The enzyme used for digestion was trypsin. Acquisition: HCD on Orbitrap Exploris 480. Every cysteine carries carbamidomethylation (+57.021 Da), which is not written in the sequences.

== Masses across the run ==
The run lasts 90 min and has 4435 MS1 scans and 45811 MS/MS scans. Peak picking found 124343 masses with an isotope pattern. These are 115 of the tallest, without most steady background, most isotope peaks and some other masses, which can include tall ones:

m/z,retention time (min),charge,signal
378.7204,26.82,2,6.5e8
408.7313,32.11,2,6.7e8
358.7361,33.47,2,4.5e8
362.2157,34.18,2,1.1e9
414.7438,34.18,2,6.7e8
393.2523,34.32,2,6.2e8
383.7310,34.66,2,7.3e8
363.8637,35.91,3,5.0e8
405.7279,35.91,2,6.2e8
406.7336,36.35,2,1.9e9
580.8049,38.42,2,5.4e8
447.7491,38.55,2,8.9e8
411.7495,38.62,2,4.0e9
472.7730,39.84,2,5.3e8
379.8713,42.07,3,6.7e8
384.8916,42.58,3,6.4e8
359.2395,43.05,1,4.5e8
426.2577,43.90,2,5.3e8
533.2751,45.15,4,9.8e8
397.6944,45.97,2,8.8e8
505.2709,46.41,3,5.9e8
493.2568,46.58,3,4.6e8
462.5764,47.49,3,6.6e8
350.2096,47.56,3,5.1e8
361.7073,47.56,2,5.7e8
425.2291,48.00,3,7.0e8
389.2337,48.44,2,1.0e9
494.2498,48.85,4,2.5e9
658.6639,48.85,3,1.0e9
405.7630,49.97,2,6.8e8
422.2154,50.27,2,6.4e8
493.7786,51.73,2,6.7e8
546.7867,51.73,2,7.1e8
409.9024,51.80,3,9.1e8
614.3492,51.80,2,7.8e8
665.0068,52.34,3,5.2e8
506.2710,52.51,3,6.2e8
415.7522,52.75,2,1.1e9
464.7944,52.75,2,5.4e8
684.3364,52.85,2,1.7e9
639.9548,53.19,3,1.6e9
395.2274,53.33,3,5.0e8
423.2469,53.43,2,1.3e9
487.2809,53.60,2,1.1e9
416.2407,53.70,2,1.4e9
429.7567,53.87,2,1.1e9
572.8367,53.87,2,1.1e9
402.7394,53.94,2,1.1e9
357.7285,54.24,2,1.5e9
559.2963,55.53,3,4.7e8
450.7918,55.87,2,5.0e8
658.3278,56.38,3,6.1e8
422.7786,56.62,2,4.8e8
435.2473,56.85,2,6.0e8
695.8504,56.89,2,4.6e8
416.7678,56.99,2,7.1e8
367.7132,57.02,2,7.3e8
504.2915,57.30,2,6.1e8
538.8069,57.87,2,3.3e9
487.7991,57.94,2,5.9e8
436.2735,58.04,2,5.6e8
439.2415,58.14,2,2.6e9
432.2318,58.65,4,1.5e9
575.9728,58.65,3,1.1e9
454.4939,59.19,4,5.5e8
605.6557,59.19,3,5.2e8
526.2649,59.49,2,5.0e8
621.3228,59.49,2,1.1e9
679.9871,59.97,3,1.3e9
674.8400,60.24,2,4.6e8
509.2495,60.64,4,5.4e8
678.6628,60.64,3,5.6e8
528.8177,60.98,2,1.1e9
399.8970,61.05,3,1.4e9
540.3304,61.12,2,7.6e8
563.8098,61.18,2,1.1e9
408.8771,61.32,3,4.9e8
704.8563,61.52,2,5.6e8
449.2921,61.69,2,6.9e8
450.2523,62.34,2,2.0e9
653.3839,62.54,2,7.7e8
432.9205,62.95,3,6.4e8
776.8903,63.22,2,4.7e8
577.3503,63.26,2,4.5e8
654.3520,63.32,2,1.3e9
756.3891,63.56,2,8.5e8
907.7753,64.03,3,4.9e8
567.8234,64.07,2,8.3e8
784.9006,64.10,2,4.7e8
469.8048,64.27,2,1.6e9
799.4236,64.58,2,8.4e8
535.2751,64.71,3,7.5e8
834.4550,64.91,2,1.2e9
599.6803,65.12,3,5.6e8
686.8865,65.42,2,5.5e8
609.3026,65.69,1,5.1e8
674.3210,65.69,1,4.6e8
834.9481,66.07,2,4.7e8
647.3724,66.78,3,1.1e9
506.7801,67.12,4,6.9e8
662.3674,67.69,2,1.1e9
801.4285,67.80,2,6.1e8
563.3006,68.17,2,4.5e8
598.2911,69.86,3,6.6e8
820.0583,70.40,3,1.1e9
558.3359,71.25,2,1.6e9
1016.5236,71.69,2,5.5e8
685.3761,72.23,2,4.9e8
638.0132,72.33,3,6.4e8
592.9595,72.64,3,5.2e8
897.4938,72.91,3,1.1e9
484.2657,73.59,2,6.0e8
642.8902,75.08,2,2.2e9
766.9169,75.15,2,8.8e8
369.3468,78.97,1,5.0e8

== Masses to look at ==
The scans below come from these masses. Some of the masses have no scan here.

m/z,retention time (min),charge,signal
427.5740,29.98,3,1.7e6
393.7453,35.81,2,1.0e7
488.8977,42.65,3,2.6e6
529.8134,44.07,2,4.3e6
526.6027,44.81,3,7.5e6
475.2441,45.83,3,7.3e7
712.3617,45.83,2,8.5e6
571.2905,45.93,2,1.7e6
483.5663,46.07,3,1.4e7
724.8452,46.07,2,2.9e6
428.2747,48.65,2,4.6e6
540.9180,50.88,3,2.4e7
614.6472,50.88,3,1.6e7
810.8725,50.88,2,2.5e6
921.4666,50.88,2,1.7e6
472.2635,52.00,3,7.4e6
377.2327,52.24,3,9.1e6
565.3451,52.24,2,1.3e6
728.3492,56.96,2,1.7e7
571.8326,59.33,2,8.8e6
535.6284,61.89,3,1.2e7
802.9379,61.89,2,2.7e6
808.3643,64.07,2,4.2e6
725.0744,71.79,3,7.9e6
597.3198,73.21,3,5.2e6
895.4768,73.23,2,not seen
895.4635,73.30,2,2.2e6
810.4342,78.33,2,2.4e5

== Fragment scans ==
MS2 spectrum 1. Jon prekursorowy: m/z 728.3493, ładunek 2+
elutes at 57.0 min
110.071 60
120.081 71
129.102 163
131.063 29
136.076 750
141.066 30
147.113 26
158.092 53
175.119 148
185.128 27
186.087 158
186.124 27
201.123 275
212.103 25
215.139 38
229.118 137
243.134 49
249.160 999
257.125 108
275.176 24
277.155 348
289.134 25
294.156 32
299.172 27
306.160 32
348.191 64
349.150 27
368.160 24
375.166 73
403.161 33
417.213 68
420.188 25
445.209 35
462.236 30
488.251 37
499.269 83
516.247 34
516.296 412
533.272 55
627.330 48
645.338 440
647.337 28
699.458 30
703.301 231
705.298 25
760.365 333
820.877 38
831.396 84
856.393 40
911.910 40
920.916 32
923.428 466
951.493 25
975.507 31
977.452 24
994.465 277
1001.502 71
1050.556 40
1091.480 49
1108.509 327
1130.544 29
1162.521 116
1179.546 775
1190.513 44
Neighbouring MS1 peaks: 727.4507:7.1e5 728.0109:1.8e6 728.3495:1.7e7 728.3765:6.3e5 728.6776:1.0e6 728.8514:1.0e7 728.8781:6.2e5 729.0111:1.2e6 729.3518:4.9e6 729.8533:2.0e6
Peptide: YIANAYDEPLMR
Estimated confidence: 99%
Assignments: 136.076 Imm-Y; 158.092 y1-NH3; 175.119 y1; 185.128 int. IA; 186.087 int. AN; 249.160 a2; 257.125 int. ANA; 277.155 b2; 289.134 y2-NH3; 299.172 int. IAN; 306.160 y2; 348.191 b3; 349.150 int. NAY; 420.188 int. ANAY; 445.209 b4-NH3; 462.236 b4; 499.269 y4-NH3; 516.247 b5-NH3; 516.296 y4; 533.272 b5; 627.330 y5-H2O; 645.338 y5; 760.365 y6; 923.428 y7; 994.465 y8; 1091.480 y9-NH3; 1108.509 y9; 1162.521 y10-NH3; 1179.546 y10

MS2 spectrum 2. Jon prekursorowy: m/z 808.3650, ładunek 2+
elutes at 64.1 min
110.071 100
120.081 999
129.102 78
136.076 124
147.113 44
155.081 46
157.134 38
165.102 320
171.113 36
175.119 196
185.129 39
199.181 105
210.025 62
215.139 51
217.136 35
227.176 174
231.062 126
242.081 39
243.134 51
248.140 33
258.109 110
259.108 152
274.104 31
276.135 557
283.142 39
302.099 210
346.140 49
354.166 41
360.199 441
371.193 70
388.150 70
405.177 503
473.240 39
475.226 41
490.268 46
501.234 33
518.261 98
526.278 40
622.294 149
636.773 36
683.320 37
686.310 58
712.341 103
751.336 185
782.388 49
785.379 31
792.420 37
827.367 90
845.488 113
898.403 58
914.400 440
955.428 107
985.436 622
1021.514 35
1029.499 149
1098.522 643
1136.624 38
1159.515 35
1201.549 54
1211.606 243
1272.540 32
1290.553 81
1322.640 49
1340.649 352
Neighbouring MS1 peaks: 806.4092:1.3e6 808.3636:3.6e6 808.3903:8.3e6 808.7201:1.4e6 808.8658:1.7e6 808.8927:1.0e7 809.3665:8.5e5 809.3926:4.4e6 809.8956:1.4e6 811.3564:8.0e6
Peptide: DDALGDPFVNESHSL
Estimated confidence: 70%
Runners-up: something unlisted, 30%
Assignments: 110.071 Imm-H; 120.081 Imm-F; 231.062 b2; 274.104 a3; 302.099 b3; 686.310 y6; 785.379 y7; 1029.499 y9; 1201.549 y11

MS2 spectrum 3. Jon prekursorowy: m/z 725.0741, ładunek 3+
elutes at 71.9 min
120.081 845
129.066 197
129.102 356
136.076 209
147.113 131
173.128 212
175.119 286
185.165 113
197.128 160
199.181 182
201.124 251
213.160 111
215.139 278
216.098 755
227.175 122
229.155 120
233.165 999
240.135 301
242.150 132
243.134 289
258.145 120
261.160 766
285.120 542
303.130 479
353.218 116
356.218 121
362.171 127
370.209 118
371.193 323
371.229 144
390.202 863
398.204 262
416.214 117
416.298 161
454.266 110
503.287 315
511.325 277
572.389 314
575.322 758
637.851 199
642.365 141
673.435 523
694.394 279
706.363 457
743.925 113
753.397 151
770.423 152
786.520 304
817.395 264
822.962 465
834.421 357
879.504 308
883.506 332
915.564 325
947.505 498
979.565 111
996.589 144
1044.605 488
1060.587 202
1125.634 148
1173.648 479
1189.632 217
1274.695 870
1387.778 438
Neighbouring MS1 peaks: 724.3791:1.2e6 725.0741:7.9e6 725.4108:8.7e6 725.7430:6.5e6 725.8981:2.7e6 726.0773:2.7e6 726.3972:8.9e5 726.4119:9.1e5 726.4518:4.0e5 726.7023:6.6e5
Peptide: TNSLLGTVLTEEEITGVLKR
Estimated confidence: 99%
Assignments: 175.119 y1; 216.098 b2; 240.135 int. GTV-H2O; 258.145 int. GTV; 285.120 b3-H2O; 303.130 b3; 371.229 int. SLLG; 398.204 b4-H2O; 416.214 b4; 416.298 y3; 572.389 y5; 637.851 y11 2+; 673.435 y6; 694.394 y12 2+; 743.925 y13 2+; 786.520 y7; 822.962 y15 2+; 879.504 y16 2+; 915.564 y8; 979.565 y18 2+; 1044.605 y9; 1173.648 y10; 1274.695 y11; 1387.778 y12
Probably co-isolated: FLEIIQMPLM[Oxidation]AK (2+, m/z 725.40): 147.113 y1; 261.160 b2; 390.202 b3; 503.287 b4; 575.322 y5; 706.363 y6; 834.421 y7; 947.505 y8; 1060.587 y9; 1189.632 y10

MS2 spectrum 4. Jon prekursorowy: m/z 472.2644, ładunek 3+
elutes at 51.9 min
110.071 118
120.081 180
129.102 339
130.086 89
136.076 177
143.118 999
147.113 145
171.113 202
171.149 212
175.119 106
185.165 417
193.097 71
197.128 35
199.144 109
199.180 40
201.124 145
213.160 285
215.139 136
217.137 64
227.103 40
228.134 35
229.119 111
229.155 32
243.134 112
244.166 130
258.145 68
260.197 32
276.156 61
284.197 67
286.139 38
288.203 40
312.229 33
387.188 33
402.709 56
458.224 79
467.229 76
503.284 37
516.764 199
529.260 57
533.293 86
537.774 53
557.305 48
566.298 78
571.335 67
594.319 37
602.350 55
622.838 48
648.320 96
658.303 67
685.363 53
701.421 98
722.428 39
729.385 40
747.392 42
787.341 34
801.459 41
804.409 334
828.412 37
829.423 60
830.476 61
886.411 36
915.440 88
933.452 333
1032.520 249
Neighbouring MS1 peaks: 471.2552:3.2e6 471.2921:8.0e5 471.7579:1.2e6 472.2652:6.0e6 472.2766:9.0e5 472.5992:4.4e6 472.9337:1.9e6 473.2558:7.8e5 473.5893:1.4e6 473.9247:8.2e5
Peptide: GILVVEGVDKEEK
Estimated confidence: 99%
Assignments: 129.102 y1-H2O; 130.086 y1-NH3; 143.118 a2; 147.113 y1; 171.113 b2; 171.149 int. VV-CO; 185.165 int. LV-CO; 199.144 int. VV; 201.124 int. VE-CO; 213.160 int. LV; 229.119 int. VE; 258.145 y2-H2O; 276.156 y2; 284.197 b3; 286.139 int. VEG; 312.229 int. LVV; 387.188 y3-H2O; 402.709 y7 2+; 458.224 y8-H2O 2+; 467.229 y8 2+; 516.764 y9 2+; 533.293 y4; 566.298 y10 2+; 622.838 y11 2+; 648.320 y5; 747.392 y6; 804.409 y7; 915.440 y8-H2O; 933.452 y8; 1032.520 y9

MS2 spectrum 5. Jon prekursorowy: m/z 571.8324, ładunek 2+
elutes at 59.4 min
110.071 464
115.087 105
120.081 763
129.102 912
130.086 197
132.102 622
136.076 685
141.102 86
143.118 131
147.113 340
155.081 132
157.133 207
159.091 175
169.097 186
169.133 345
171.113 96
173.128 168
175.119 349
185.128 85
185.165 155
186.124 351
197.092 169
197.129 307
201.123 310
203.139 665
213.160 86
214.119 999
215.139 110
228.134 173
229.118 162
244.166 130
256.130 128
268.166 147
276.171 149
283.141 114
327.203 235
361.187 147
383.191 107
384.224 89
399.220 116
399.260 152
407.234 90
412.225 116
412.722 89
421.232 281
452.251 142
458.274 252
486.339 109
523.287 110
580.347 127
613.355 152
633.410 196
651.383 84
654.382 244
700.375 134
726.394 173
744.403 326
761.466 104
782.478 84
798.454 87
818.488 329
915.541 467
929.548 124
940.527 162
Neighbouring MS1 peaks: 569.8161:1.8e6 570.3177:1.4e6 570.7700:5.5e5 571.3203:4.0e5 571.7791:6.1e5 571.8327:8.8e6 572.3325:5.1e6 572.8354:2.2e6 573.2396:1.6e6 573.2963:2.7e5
Peptide: VNFKPGTPVAL
Estimated confidence: 99%
Assignments: 120.081 Imm-F; 132.102 y1; 185.128 y2-H2O; 186.124 a2; 197.092 b2-NH3; 203.139 y2; 214.119 b2; 256.130 int. PGT; 268.166 int. PVA; 361.187 b3; 384.224 int. KPGT; 399.260 y4; 412.225 b8-H2O 2+; 412.722 b8-NH3 2+; 421.232 b8 2+; 452.251 int. PGTPV; 523.287 int. PGTPVA; 654.382 y7; 726.394 b7-H2O; 744.403 b7; 782.478 y8; 929.548 y9; 940.527 b9

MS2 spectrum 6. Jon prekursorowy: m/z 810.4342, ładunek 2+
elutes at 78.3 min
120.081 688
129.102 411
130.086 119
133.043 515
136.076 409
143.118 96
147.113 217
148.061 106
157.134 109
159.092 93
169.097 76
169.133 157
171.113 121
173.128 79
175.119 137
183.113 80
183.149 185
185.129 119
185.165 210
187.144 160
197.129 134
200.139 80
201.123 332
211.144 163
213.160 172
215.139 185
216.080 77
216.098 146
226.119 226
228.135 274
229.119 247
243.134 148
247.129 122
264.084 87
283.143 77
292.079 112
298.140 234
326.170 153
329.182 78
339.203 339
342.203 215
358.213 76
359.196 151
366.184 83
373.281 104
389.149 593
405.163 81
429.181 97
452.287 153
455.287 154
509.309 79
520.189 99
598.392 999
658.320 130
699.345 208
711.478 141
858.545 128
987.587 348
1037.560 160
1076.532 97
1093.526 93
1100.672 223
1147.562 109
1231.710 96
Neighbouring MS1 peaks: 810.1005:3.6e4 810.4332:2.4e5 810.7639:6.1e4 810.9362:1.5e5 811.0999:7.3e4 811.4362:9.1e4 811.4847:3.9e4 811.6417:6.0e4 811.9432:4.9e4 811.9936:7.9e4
Peptide: DLCMIEFIPQLIK
Estimated confidence: 99%
Assignments: 120.081 Imm-F; 129.102 y1-H2O; 130.086 y1-NH3; 133.043 Imm-C(cam); 147.113 y1; 201.123 a2; 229.119 b2; 339.203 int. IPQ; 358.213 int. FIP; 373.281 y3; 389.149 b3; 405.163 int. LCM; 452.287 int. IPQL; 520.189 b4; 598.392 y5; 711.478 y6; 858.545 y7; 987.587 y8; 1100.672 y9; 1231.710 y10

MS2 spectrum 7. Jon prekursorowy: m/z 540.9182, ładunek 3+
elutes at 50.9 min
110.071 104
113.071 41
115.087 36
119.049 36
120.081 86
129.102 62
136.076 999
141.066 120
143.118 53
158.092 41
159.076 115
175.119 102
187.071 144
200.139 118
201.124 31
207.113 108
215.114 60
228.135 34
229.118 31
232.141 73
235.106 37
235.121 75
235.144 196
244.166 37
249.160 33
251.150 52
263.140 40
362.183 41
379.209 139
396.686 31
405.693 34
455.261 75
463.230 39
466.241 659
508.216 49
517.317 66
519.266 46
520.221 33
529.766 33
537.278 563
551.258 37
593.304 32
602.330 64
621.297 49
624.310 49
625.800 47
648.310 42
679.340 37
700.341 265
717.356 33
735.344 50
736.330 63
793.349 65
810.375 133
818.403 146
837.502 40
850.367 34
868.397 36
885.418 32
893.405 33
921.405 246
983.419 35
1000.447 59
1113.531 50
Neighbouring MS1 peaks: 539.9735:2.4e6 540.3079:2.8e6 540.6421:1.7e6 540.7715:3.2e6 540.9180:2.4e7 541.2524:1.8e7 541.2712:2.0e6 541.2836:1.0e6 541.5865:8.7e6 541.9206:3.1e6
Peptide: ADSPHLDGQYASFGR
Estimated confidence: 99%
Assignments: 110.071 Imm-H; 120.081 Imm-F; 136.076 Imm-Y; 158.092 y1-NH3; 159.076 a2; 175.119 y1; 187.071 b2; 201.124 int. LD-CO; 207.113 int. YA-CO; 215.114 y2-NH3; 229.118 int. LD; 232.141 y2; 235.106 int. YA; 235.121 int. PH; 251.150 int. HL; 362.183 y3-NH3; 379.209 y3; 463.230 int. PHLD; 466.241 y4; 508.216 b5; 519.266 y5-H2O; 537.278 y5; 593.304 a6; 621.297 b6; 625.800 y11 2+; 648.310 int. PHLDGQ; 700.341 y6; 736.330 b7; 793.349 b8; 868.397 y8-NH3; 885.418 y8; 893.405 a9; 921.405 b9; 983.419 y9-NH3; 1000.447 y9; 1113.531 y10

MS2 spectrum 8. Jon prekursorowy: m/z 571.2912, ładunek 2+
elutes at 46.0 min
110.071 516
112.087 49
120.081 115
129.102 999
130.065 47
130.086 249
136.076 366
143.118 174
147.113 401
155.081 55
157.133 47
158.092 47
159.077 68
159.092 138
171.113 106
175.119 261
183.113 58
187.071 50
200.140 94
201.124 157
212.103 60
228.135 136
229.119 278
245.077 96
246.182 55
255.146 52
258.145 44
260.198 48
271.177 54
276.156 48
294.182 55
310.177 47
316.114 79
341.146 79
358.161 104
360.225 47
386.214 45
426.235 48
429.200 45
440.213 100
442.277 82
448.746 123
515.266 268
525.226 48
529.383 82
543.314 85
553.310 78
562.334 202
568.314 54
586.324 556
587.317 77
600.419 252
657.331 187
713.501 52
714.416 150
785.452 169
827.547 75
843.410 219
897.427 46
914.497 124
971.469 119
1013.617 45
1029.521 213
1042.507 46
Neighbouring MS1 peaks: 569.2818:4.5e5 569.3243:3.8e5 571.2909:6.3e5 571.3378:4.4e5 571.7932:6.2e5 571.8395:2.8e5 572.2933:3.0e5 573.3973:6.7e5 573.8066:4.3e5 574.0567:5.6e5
Peptide: VAGAWAPEGQR
Estimated confidence: 99%
Assignments: 112.087 Imm-R-NH3; 143.118 a2; 158.092 y1-NH3; 159.092 Imm-W; 171.113 b2; 175.119 y1; 200.140 a3; 228.135 b3; 657.331 y6; 843.410 y7; 897.427 y8-NH3; 971.469 y9; 1042.507 y10

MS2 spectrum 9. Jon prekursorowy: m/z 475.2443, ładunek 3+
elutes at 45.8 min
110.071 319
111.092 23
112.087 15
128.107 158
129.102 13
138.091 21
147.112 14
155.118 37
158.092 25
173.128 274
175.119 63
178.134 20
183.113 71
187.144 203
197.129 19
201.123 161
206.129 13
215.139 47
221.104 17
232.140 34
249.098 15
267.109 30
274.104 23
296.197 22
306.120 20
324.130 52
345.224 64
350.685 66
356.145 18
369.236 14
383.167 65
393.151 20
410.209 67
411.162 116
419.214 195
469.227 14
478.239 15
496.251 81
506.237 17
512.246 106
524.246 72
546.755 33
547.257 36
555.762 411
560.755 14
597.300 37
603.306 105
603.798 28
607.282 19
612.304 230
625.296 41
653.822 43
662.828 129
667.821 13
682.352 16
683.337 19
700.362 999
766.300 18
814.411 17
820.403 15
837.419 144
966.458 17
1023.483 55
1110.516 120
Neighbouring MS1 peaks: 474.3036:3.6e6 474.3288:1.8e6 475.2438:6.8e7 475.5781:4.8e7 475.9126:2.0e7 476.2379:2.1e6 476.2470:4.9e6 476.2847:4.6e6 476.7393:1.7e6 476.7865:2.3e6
Peptide: VTLSGEHPEELGR
Estimated confidence: 99%
Assignments: 110.071 Imm-H; 112.087 Imm-R-NH3; 158.092 y1-NH3; 173.128 a2; 175.119 y1; 183.113 b2-H2O; 187.144 int. TL-CO; 197.129 int. TL-H2O; 201.123 b2; 215.139 int. TL; 232.140 y2; 249.098 int. EH-H2O; 267.109 int. EH; 274.104 int. SGE; 296.197 b3-H2O; 306.120 int. GEH-H2O; 324.130 int. GEH; 345.224 y3; 350.685 y6 2+; 356.145 int. PEE; 410.209 y7-H2O 2+; 411.162 int. SGEH; 419.214 y7 2+; 469.227 int. PEEL; 512.246 y9 2+; 546.755 y10-H2O 2+; 547.257 y10-H2O 2+ M+1; 555.762 y10 2+; 603.306 y5; 612.304 y11 2+; 653.822 y12-H2O 2+; 662.828 y12 2+; 682.352 y6-H2O; 683.337 y6-NH3; 700.362 y6; 837.419 y7; 966.458 y8; 1023.483 y9; 1110.516 y10

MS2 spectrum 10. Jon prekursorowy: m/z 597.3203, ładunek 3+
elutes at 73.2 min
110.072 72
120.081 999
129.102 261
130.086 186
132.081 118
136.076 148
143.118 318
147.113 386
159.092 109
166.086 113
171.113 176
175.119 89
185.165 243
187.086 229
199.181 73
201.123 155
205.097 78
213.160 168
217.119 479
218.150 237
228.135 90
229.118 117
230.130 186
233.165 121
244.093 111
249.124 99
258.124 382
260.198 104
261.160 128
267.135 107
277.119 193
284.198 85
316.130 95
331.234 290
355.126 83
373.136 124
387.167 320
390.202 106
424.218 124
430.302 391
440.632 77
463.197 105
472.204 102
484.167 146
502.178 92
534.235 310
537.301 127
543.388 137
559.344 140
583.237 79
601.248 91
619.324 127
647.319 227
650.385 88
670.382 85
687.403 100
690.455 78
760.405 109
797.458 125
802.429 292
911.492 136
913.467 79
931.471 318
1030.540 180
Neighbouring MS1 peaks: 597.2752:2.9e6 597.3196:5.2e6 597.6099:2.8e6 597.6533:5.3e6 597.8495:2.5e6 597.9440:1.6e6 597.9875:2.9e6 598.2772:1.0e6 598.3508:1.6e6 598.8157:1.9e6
Peptide: AWEFILVEDQEVLAK
Estimated confidence: 99%
Assignments: 120.081 Imm-F; 129.102 y1-H2O; 130.086 y1-NH3; 147.113 y1; 159.092 Imm-W; 185.165 int. LV-CO; 201.123 y2-NH3; 213.160 int. LV; 218.150 y2; 229.118 int. VE; 230.130 a2; 233.165 int. FI-CO; 244.093 int. DQ; 249.124 int. EF-CO; 258.124 b2; 261.160 int. FI; 277.119 int. EF; 284.198 int. VLA; 316.130 int. WE; 331.234 y3; 355.126 int. EDQ-H2O; 373.136 int. EDQ; 387.167 b3; 390.202 int. EFI; 430.302 y4; 463.197 int. WEF; 472.204 int. VEDQ; 502.178 int. EDQE; 534.235 b4; 559.344 y5; 619.324 a5; 647.319 b5; 670.382 y6-NH3; 687.403 y6; 760.405 b6; 802.429 y7; 913.467 y8-H2O; 931.471 y8; 1030.540 y9

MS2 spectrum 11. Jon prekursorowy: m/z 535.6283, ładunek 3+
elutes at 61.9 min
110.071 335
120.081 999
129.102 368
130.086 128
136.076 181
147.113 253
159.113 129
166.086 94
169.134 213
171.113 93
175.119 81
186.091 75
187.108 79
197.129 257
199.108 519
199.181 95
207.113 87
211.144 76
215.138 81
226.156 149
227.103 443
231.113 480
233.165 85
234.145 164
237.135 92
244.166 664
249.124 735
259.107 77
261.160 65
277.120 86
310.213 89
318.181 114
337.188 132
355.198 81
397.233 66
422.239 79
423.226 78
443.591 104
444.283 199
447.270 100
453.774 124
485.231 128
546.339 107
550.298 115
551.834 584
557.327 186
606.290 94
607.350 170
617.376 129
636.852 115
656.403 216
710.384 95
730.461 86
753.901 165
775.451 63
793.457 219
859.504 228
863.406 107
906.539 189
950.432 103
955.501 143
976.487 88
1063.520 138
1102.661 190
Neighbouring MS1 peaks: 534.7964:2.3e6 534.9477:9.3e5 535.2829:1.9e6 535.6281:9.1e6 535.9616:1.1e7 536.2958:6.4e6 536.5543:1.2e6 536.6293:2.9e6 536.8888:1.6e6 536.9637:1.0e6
Peptide: EFPEPVIHVAIEPK
Estimated confidence: 99%
Assignments: 110.071 Imm-H; 120.081 Imm-F; 129.102 y1-H2O; 130.086 y1-NH3; 147.113 y1; 169.134 int. PV-CO; 171.113 int. VA; 187.108 y3 2+; 197.129 int. PV; 199.108 int. PE-CO; 226.156 y2-H2O; 227.103 int. PE; 237.135 int. HV; 244.166 y2; 249.124 a2; 259.107 b2-H2O; 277.120 b2; 310.213 int. PVI; 355.198 y3-H2O; 397.233 y7 2+; 423.226 int. PEPV; 443.591 y12 3+; 447.270 int. PVIH; 453.774 y8 2+; 546.339 int. PVIHV; 551.834 y10 2+; 557.327 y5; 607.350 y11-H2O 2+; 617.376 int. PVIHVA; 656.403 y6; 775.451 y7-H2O; 793.457 y7; 906.539 y8; 1102.661 y10

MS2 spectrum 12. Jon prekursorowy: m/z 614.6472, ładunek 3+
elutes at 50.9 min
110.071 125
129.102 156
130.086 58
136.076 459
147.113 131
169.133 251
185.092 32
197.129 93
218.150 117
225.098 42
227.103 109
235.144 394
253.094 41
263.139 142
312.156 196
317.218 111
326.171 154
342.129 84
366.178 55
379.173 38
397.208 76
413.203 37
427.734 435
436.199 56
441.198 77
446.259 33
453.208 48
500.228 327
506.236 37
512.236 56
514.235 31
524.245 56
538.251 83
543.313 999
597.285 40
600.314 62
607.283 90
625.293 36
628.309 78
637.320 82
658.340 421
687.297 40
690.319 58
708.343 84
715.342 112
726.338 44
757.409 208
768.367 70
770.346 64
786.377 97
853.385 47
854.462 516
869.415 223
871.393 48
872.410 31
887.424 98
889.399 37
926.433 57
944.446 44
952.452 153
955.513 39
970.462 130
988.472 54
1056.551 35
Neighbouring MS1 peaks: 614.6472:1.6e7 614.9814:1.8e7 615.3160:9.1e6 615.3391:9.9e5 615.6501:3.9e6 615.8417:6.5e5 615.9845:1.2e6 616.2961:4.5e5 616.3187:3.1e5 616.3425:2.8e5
Peptide: VYLDHSATTPVDPEVAK
Estimated confidence: 99%
Assignments: 110.071 Imm-H; 129.102 y1-H2O; 130.086 y1-NH3; 136.076 Imm-Y; 147.113 y1; 169.133 int. PV-CO; 197.129 int. PV; 218.150 y2; 225.098 int. HS; 227.103 int. PE; 235.144 a2; 253.094 int. DH; 263.139 b2; 312.156 int. PVD; 317.218 y3; 326.171 int. PEV; 342.129 int. DPE; 366.178 int. LDH; 397.208 int. PEVA; 413.203 int. TPVD; 427.734 y8 2+; 441.198 int. VDPE; 446.259 y4; 453.208 int. LDHS; 538.251 int. PVDPE; 543.313 y5; 600.314 a5; 628.309 b5; 637.320 int. PVDPEV; 658.340 y6; 715.342 b6; 757.409 y7; 768.367 b7-H2O; 786.377 b7; 854.462 y8; 869.415 b8-H2O; 887.424 b8; 955.513 y9; 970.462 b9-H2O; 988.472 b9; 1056.551 y10

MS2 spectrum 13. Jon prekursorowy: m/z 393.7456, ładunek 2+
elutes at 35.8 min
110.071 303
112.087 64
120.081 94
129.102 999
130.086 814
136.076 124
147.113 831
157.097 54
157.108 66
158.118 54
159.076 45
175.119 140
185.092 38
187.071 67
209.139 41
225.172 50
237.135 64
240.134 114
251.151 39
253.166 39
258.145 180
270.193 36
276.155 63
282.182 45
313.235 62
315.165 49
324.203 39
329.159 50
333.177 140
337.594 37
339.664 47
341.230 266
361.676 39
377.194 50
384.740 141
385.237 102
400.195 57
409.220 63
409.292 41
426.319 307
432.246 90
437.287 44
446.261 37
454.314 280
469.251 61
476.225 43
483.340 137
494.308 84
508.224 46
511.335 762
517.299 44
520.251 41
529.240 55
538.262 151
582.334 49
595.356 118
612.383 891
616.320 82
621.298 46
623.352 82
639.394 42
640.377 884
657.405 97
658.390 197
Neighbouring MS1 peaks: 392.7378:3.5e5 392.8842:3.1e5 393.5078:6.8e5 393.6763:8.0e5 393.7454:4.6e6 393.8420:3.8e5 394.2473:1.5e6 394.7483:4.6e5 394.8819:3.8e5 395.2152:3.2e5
Peptide: no reliable match

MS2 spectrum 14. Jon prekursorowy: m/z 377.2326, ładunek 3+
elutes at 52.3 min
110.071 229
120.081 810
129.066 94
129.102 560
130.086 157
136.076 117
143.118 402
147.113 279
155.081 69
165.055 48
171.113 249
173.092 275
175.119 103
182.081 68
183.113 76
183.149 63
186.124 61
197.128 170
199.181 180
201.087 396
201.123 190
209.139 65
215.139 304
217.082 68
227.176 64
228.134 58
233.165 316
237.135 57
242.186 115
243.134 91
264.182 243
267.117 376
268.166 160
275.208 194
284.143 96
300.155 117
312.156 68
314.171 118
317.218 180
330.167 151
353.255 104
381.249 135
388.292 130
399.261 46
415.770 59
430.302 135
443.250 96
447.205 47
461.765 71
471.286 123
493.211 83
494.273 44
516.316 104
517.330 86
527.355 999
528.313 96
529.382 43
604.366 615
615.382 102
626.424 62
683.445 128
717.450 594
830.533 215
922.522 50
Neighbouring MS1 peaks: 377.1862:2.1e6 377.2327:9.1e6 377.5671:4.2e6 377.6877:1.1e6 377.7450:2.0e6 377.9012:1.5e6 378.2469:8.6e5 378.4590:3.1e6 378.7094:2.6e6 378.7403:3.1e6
Peptide: VAEILSEIKK
Estimated confidence: 99%
Assignments: 129.102 y1-H2O; 130.086 y1-NH3; 143.118 a2; 147.113 y1; 171.113 b2; 275.208 y2; 300.155 b3; 312.156 int. LSE-H2O; 314.171 int. AEI; 330.167 int. LSE; 388.292 y3; 415.770 y7 2+; 443.250 int. EILS; 471.286 y8-H2O 2+; 517.330 y4; 604.366 y5; 717.450 y6; 830.533 y7

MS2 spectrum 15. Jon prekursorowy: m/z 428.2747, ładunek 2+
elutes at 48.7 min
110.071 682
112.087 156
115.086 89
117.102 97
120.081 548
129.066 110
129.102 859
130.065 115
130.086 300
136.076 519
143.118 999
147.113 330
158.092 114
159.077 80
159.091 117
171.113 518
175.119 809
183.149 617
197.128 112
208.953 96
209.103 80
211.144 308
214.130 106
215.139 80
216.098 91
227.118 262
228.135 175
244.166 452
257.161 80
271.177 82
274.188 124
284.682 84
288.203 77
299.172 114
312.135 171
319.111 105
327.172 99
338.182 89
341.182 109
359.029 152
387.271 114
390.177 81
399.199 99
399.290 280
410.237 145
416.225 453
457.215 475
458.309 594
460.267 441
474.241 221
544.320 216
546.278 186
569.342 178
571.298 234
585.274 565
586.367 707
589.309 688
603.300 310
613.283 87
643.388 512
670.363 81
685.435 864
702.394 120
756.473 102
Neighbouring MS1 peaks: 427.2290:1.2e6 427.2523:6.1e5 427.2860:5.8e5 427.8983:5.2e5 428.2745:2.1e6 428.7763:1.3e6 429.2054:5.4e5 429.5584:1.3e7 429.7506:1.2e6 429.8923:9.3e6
Peptide: AVVQAVIR
Estimated confidence: 98%
Assignments: 112.087 Imm-R-NH3; 143.118 a2; 158.092 y1-NH3; 171.113 b2; 175.119 y1; 271.177 y2-NH3; 288.203 y2; 299.172 int. VQA; 387.271 y3; 458.309 y4; 569.342 y5-NH3; 586.367 y5; 685.435 y6

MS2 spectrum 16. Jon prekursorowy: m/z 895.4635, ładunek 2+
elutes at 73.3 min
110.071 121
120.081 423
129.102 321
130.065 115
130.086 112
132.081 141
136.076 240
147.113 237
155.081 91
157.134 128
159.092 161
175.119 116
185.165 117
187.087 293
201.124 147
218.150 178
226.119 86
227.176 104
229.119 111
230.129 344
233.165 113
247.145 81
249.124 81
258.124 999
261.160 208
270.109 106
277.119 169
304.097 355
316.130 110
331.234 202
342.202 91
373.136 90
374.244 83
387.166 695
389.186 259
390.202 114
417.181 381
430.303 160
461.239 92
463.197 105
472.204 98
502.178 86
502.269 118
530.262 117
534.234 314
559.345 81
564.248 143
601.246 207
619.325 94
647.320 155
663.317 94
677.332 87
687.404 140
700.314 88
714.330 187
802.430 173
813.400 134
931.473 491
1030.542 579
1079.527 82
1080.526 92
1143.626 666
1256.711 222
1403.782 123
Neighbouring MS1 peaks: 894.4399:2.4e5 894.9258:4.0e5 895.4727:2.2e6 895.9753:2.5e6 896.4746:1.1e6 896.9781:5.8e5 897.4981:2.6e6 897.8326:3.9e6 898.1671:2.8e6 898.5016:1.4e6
The same neutral mass as scan 10, at another charge and at about the same time. Recurring here: scan 10's y2, y3, y4, y5, y6, y7, y8 and y9.
Peptide: AWEFILVEDQEVLAK
Estimated confidence: 90%
Assignments: 120.081 Imm-F; 129.102 y1-H2O; 130.086 y1-NH3; 147.113 y1; 159.092 Imm-W; 201.124 y2-NH3; 218.150 y2; 227.176 int. IL; 229.119 int. VE; 230.129 a2; 233.165 int. FI-CO; 249.124 int. EF-CO; 258.124 b2; 261.160 int. FI; 277.119 int. EF; 316.130 int. WE; 331.234 y3; 342.202 int. LVE; 373.136 int. EDQ; 374.244 int. FIL; 387.166 b3; 390.202 int. EFI; 430.303 y4; 463.197 int. WEF; 472.204 int. VEDQ; 502.178 int. EDQE; 534.234 b4; 559.345 y5; 619.325 a5; 647.320 b5; 687.404 y6; 802.430 y7; 931.473 y8; 1030.542 y9; 1143.626 y10; 1256.711 y11; 1403.782 y12

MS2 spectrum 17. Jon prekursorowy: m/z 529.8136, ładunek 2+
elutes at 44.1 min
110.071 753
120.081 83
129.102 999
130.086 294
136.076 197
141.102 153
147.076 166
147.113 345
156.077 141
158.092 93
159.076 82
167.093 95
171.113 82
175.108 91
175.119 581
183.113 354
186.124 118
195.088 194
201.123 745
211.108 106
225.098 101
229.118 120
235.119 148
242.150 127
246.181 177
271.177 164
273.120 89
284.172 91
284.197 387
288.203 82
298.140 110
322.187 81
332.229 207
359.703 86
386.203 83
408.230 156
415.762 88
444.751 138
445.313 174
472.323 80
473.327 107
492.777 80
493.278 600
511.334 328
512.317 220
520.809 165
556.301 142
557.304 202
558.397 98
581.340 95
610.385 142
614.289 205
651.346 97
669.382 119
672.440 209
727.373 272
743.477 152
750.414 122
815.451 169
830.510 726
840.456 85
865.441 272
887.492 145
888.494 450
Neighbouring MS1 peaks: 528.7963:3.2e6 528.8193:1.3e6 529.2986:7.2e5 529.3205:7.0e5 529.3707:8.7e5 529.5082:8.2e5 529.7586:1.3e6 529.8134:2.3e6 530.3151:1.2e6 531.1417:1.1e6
Peptide: EVSANLLGKK
Estimated confidence: 99%
Assignments: 129.102 y1-H2O; 130.086 y1-NH3; 147.113 y1; 201.123 a2; 211.108 b2-H2O; 229.118 b2; 273.120 int. SAN; 284.197 int. LLG; 298.140 b3-H2O; 332.229 y3; 386.203 int. SANL; 415.762 y8 2+; 445.313 y4; 520.809 precursor-H2O 2+; 558.397 y5; 672.440 y6; 743.477 y7; 830.510 y8

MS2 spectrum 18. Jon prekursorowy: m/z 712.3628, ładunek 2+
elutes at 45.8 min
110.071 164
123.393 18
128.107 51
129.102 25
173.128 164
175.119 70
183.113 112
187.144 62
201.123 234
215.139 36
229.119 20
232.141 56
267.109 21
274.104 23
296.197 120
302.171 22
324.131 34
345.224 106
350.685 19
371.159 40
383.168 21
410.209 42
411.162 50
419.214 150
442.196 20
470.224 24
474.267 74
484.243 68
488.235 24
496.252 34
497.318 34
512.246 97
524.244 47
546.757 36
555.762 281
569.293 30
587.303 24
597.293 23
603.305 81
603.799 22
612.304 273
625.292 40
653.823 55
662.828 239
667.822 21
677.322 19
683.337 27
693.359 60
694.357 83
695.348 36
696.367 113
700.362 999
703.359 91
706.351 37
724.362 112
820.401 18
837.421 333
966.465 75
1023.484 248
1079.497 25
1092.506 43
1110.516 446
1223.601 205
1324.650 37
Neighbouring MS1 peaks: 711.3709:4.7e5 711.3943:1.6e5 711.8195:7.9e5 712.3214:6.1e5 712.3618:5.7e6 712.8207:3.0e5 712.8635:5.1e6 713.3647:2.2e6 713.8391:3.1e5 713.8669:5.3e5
Same neutral mass as scan 9, in a different charge state and at about the same time. Shared peaks include scan 9's y7 2+, y8, y9, y9 2+, y10, y10 2+, y11 2+ and y12 2+.
Peptide: VTLSGEHPEELGR
Estimated confidence: 99%
Assignments: 110.071 Imm-H; 173.128 a2; 175.119 y1; 183.113 b2-H2O; 187.144 int. TL-CO; 201.123 b2; 215.139 int. TL; 232.141 y2; 267.109 int. EH; 274.104 int. SGE; 296.197 b3-H2O; 302.171 int. TLS; 324.131 int. GEH; 345.224 y3; 350.685 y6 2+; 410.209 y7-H2O 2+; 411.162 int. SGEH; 419.214 y7 2+; 474.267 y4; 512.246 y9 2+; 546.757 y10-H2O 2+; 555.762 y10 2+; 569.293 b6-H2O; 587.303 b6; 603.305 y5; 612.304 y11 2+; 653.823 y12-H2O 2+; 662.828 y12 2+; 683.337 y6-NH3; 696.367 a7; 700.362 y6; 703.359 precursor-H2O 2+; 706.351 b7-H2O; 724.362 b7; 820.401 y7-NH3; 837.421 y7; 966.465 y8; 1023.484 y9; 1079.497 b10; 1092.506 y10-H2O; 1110.516 y10; 1223.601 y11; 1324.650 y12

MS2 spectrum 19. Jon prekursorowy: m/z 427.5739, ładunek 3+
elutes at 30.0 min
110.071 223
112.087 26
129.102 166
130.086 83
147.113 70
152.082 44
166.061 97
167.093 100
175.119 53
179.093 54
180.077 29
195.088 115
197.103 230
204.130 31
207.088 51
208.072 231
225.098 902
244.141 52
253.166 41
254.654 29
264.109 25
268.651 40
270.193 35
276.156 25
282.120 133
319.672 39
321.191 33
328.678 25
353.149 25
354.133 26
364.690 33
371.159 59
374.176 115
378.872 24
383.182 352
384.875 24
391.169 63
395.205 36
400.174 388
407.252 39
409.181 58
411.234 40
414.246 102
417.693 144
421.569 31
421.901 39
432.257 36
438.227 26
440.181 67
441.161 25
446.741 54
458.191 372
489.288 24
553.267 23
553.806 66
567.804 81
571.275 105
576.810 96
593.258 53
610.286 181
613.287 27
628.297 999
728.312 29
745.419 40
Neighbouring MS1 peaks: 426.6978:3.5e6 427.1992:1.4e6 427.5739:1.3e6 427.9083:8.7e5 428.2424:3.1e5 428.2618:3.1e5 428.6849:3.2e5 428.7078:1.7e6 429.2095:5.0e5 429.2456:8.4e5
Peptide: LRHEAERLEK
Estimated confidence: 90%
Assignments: 110.071 Imm-H; 112.087 Imm-R-NH3; 129.102 y1-H2O; 130.086 y1-NH3; 147.113 y1; 204.130 b3 2+; 253.166 b2-NH3; 268.651 b4 2+; 270.193 b2; 276.156 y2; 407.252 b3; 421.569 precursor-H2O 3+; 421.901 precursor-NH3 3+; 438.227 b7-NH3 2+; 446.741 b7 2+; 567.804 b9 2+; 745.419 y6

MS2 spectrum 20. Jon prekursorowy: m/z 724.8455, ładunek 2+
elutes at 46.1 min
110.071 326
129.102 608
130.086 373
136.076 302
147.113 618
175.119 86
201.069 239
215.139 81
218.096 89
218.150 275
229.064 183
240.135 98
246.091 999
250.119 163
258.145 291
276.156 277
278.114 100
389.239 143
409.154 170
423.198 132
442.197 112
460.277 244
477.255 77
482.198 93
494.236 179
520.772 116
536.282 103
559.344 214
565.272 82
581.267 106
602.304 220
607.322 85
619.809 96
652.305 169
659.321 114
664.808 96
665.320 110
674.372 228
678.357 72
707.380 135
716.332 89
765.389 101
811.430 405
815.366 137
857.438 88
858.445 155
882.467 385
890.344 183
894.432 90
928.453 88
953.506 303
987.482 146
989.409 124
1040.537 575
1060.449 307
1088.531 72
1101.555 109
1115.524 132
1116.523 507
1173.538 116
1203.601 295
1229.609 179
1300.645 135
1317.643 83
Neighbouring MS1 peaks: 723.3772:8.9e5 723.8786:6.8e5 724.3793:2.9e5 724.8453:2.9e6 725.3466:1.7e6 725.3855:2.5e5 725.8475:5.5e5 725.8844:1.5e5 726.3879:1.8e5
Peptide: MNYSAAHDVALEK
Estimated confidence: 99%
Assignments: 110.071 Imm-H; 129.102 y1-H2O; 130.086 y1-NH3; 136.076 Imm-Y; 147.113 y1; 218.096 a2; 229.064 b2-NH3; 246.091 b2; 250.119 int. NY-CO; 258.145 y2-H2O; 276.156 y2; 278.114 int. NY; 389.239 y3; 409.154 b3; 423.198 int. AHDV; 460.277 y4; 477.255 y9 2+; 520.772 y10 2+; 559.344 y5; 602.304 y11 2+; 659.321 y12 2+; 674.372 y6; 716.332 precursor-NH3 2+; 811.430 y7; 882.467 y8; 890.344 b8; 953.506 y9; 989.409 b9; 1040.537 y10; 1060.449 b10; 1173.538 b11; 1203.601 y11; 1317.643 y12

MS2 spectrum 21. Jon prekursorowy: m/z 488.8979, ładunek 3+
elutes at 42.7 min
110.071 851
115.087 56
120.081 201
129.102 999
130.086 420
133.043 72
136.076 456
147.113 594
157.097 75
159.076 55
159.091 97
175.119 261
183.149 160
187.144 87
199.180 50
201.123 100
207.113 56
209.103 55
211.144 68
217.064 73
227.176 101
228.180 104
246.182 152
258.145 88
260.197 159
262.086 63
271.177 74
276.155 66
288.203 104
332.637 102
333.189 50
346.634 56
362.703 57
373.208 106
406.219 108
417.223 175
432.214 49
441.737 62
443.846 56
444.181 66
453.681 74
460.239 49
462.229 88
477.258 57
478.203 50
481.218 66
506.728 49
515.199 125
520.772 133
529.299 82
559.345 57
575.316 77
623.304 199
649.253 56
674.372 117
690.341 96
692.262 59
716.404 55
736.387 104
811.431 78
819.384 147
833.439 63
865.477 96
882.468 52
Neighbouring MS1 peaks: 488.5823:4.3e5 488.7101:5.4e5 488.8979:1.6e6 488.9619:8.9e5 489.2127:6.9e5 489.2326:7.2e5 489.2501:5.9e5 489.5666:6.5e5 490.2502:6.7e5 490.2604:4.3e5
Against scan 20, the neutral mass is about 16.00 Da heavier. Recurring here: that scan's y1, y2, y5, y6, y7, y8, y9 2+ and y10 2+. Moved by the same mass: that scan's b2 to 262.086.
Peptide: M[Oxidation]NYSAAHDVALEK
Estimated confidence: 99%
Assignments: 110.071 Imm-H; 129.102 y1-H2O; 130.086 y1-NH3; 136.076 Imm-Y; 147.113 y1; 258.145 y2-H2O; 262.086 b2; 276.155 y2; 406.219 y7 2+; 441.737 y8 2+; 477.258 y9 2+; 520.772 y10 2+; 559.345 y5; 674.372 y6; 811.431 y7; 882.468 y8

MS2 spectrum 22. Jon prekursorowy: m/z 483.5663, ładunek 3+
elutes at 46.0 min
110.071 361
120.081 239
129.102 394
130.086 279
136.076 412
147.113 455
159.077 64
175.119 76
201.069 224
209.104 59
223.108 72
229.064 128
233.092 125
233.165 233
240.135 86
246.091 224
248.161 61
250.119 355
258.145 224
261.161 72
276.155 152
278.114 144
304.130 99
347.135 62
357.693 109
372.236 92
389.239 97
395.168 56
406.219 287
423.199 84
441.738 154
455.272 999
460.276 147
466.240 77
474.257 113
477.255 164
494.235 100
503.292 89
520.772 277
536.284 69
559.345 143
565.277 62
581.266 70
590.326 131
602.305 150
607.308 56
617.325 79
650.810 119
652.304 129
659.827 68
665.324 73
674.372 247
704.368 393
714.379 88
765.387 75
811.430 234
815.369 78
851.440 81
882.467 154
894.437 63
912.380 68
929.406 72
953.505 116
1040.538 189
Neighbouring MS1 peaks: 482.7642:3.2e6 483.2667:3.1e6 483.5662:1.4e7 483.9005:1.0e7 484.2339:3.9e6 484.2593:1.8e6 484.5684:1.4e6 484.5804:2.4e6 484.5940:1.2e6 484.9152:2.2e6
The same neutral mass as scan 20, at another charge and at about the same time. The peaks in common include that scan's y6, y7, y8, y9, y9 2+, y10, y10 2+ and y11 2+.
Peptide: MNYSAAHDVALEK
Estimated confidence: 99%
Assignments: 110.071 Imm-H; 129.102 y1-H2O; 130.086 y1-NH3; 136.076 Imm-Y; 147.113 y1; 159.077 int. SA; 209.104 int. AH; 229.064 b2-NH3; 246.091 b2; 250.119 int. NY-CO; 258.145 y2-H2O; 276.155 y2; 278.114 int. NY; 389.239 y3; 395.168 int. AAHD; 406.219 y7 2+; 423.199 int. AHDV; 441.738 y8 2+; 460.276 y4; 477.255 y9 2+; 520.772 y10 2+; 559.345 y5; 602.305 y11 2+; 650.810 y12-NH3 2+; 674.372 y6; 811.430 y7; 882.467 y8; 953.505 y9; 1040.538 y10

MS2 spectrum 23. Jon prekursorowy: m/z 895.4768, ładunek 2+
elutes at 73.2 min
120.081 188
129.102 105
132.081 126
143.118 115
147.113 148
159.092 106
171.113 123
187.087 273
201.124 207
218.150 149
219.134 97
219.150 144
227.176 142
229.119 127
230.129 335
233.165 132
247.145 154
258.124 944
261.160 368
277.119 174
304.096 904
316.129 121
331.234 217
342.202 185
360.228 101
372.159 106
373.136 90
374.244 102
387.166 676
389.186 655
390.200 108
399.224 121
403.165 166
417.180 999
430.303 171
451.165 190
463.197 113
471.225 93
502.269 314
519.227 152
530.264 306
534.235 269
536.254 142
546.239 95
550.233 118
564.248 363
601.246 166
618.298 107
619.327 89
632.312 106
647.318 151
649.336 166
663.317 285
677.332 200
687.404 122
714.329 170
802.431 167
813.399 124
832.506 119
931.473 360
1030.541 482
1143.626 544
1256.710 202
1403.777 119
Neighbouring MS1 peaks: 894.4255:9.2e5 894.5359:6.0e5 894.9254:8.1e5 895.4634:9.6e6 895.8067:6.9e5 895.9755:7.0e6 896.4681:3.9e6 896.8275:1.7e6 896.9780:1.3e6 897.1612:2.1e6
Same neutral mass as scan 10, at another charge and at about the same time. The peaks in common include that scan's y1, y2, y3, y4, y6, y7, y8 and y9.
Peptide: AWEFILVEDQEVLAK
Estimated confidence: 99%
Assignments: 120.081 Imm-F; 129.102 y1-H2O; 147.113 y1; 159.092 Imm-W; 201.124 y2-NH3; 218.150 y2; 230.129 a2; 258.124 b2; 331.234 y3; 342.202 int. LVE; 373.136 int. EDQ; 374.244 int. FIL; 387.166 b3; 390.200 int. EFI; 430.303 y4; 463.197 int. WEF; 534.235 b4; 619.327 a5; 647.318 b5; 687.404 y6; 802.431 y7; 931.473 y8; 1030.541 y9; 1143.626 y10; 1256.710 y11; 1403.777 y12

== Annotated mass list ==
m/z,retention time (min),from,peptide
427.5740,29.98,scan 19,LRHEAERLEK
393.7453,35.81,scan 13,unknown
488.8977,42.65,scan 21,M[Oxidation]NYSAAHDVALEK
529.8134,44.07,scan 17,EVSANLLGKK
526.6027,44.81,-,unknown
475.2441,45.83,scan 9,VTLSGEHPEELGR
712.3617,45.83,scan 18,VTLSGEHPEELGR
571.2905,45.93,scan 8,VAGAWAPEGQR
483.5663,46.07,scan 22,MNYSAAHDVALEK
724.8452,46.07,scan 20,MNYSAAHDVALEK
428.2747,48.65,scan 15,AVVQAVIR
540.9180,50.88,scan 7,ADSPHLDGQYASFGR
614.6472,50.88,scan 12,VYLDHSATTPVDPEVAK
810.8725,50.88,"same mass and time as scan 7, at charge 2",ADSPHLDGQYASFGR
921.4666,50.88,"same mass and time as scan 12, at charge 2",VYLDHSATTPVDPEVAK
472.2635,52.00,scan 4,GILVVEGVDKEEK
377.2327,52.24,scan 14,VAEILSEIKK
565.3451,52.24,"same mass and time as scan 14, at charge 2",VAEILSEIKK
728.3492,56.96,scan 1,YIANAYDEPLMR
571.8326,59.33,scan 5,VNFKPGTPVAL
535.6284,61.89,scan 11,EFPEPVIHVAIEPK
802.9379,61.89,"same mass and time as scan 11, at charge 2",EFPEPVIHVAIEPK
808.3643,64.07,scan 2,DDALGDPFVNESHSL (uncertain)
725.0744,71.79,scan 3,TNSLLGTVLTEEEITGVLKR
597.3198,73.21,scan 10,AWEFILVEDQEVLAK
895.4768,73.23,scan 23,AWEFILVEDQEVLAK
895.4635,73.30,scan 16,AWEFILVEDQEVLAK
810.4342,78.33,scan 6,DLCMIEFIPQLIK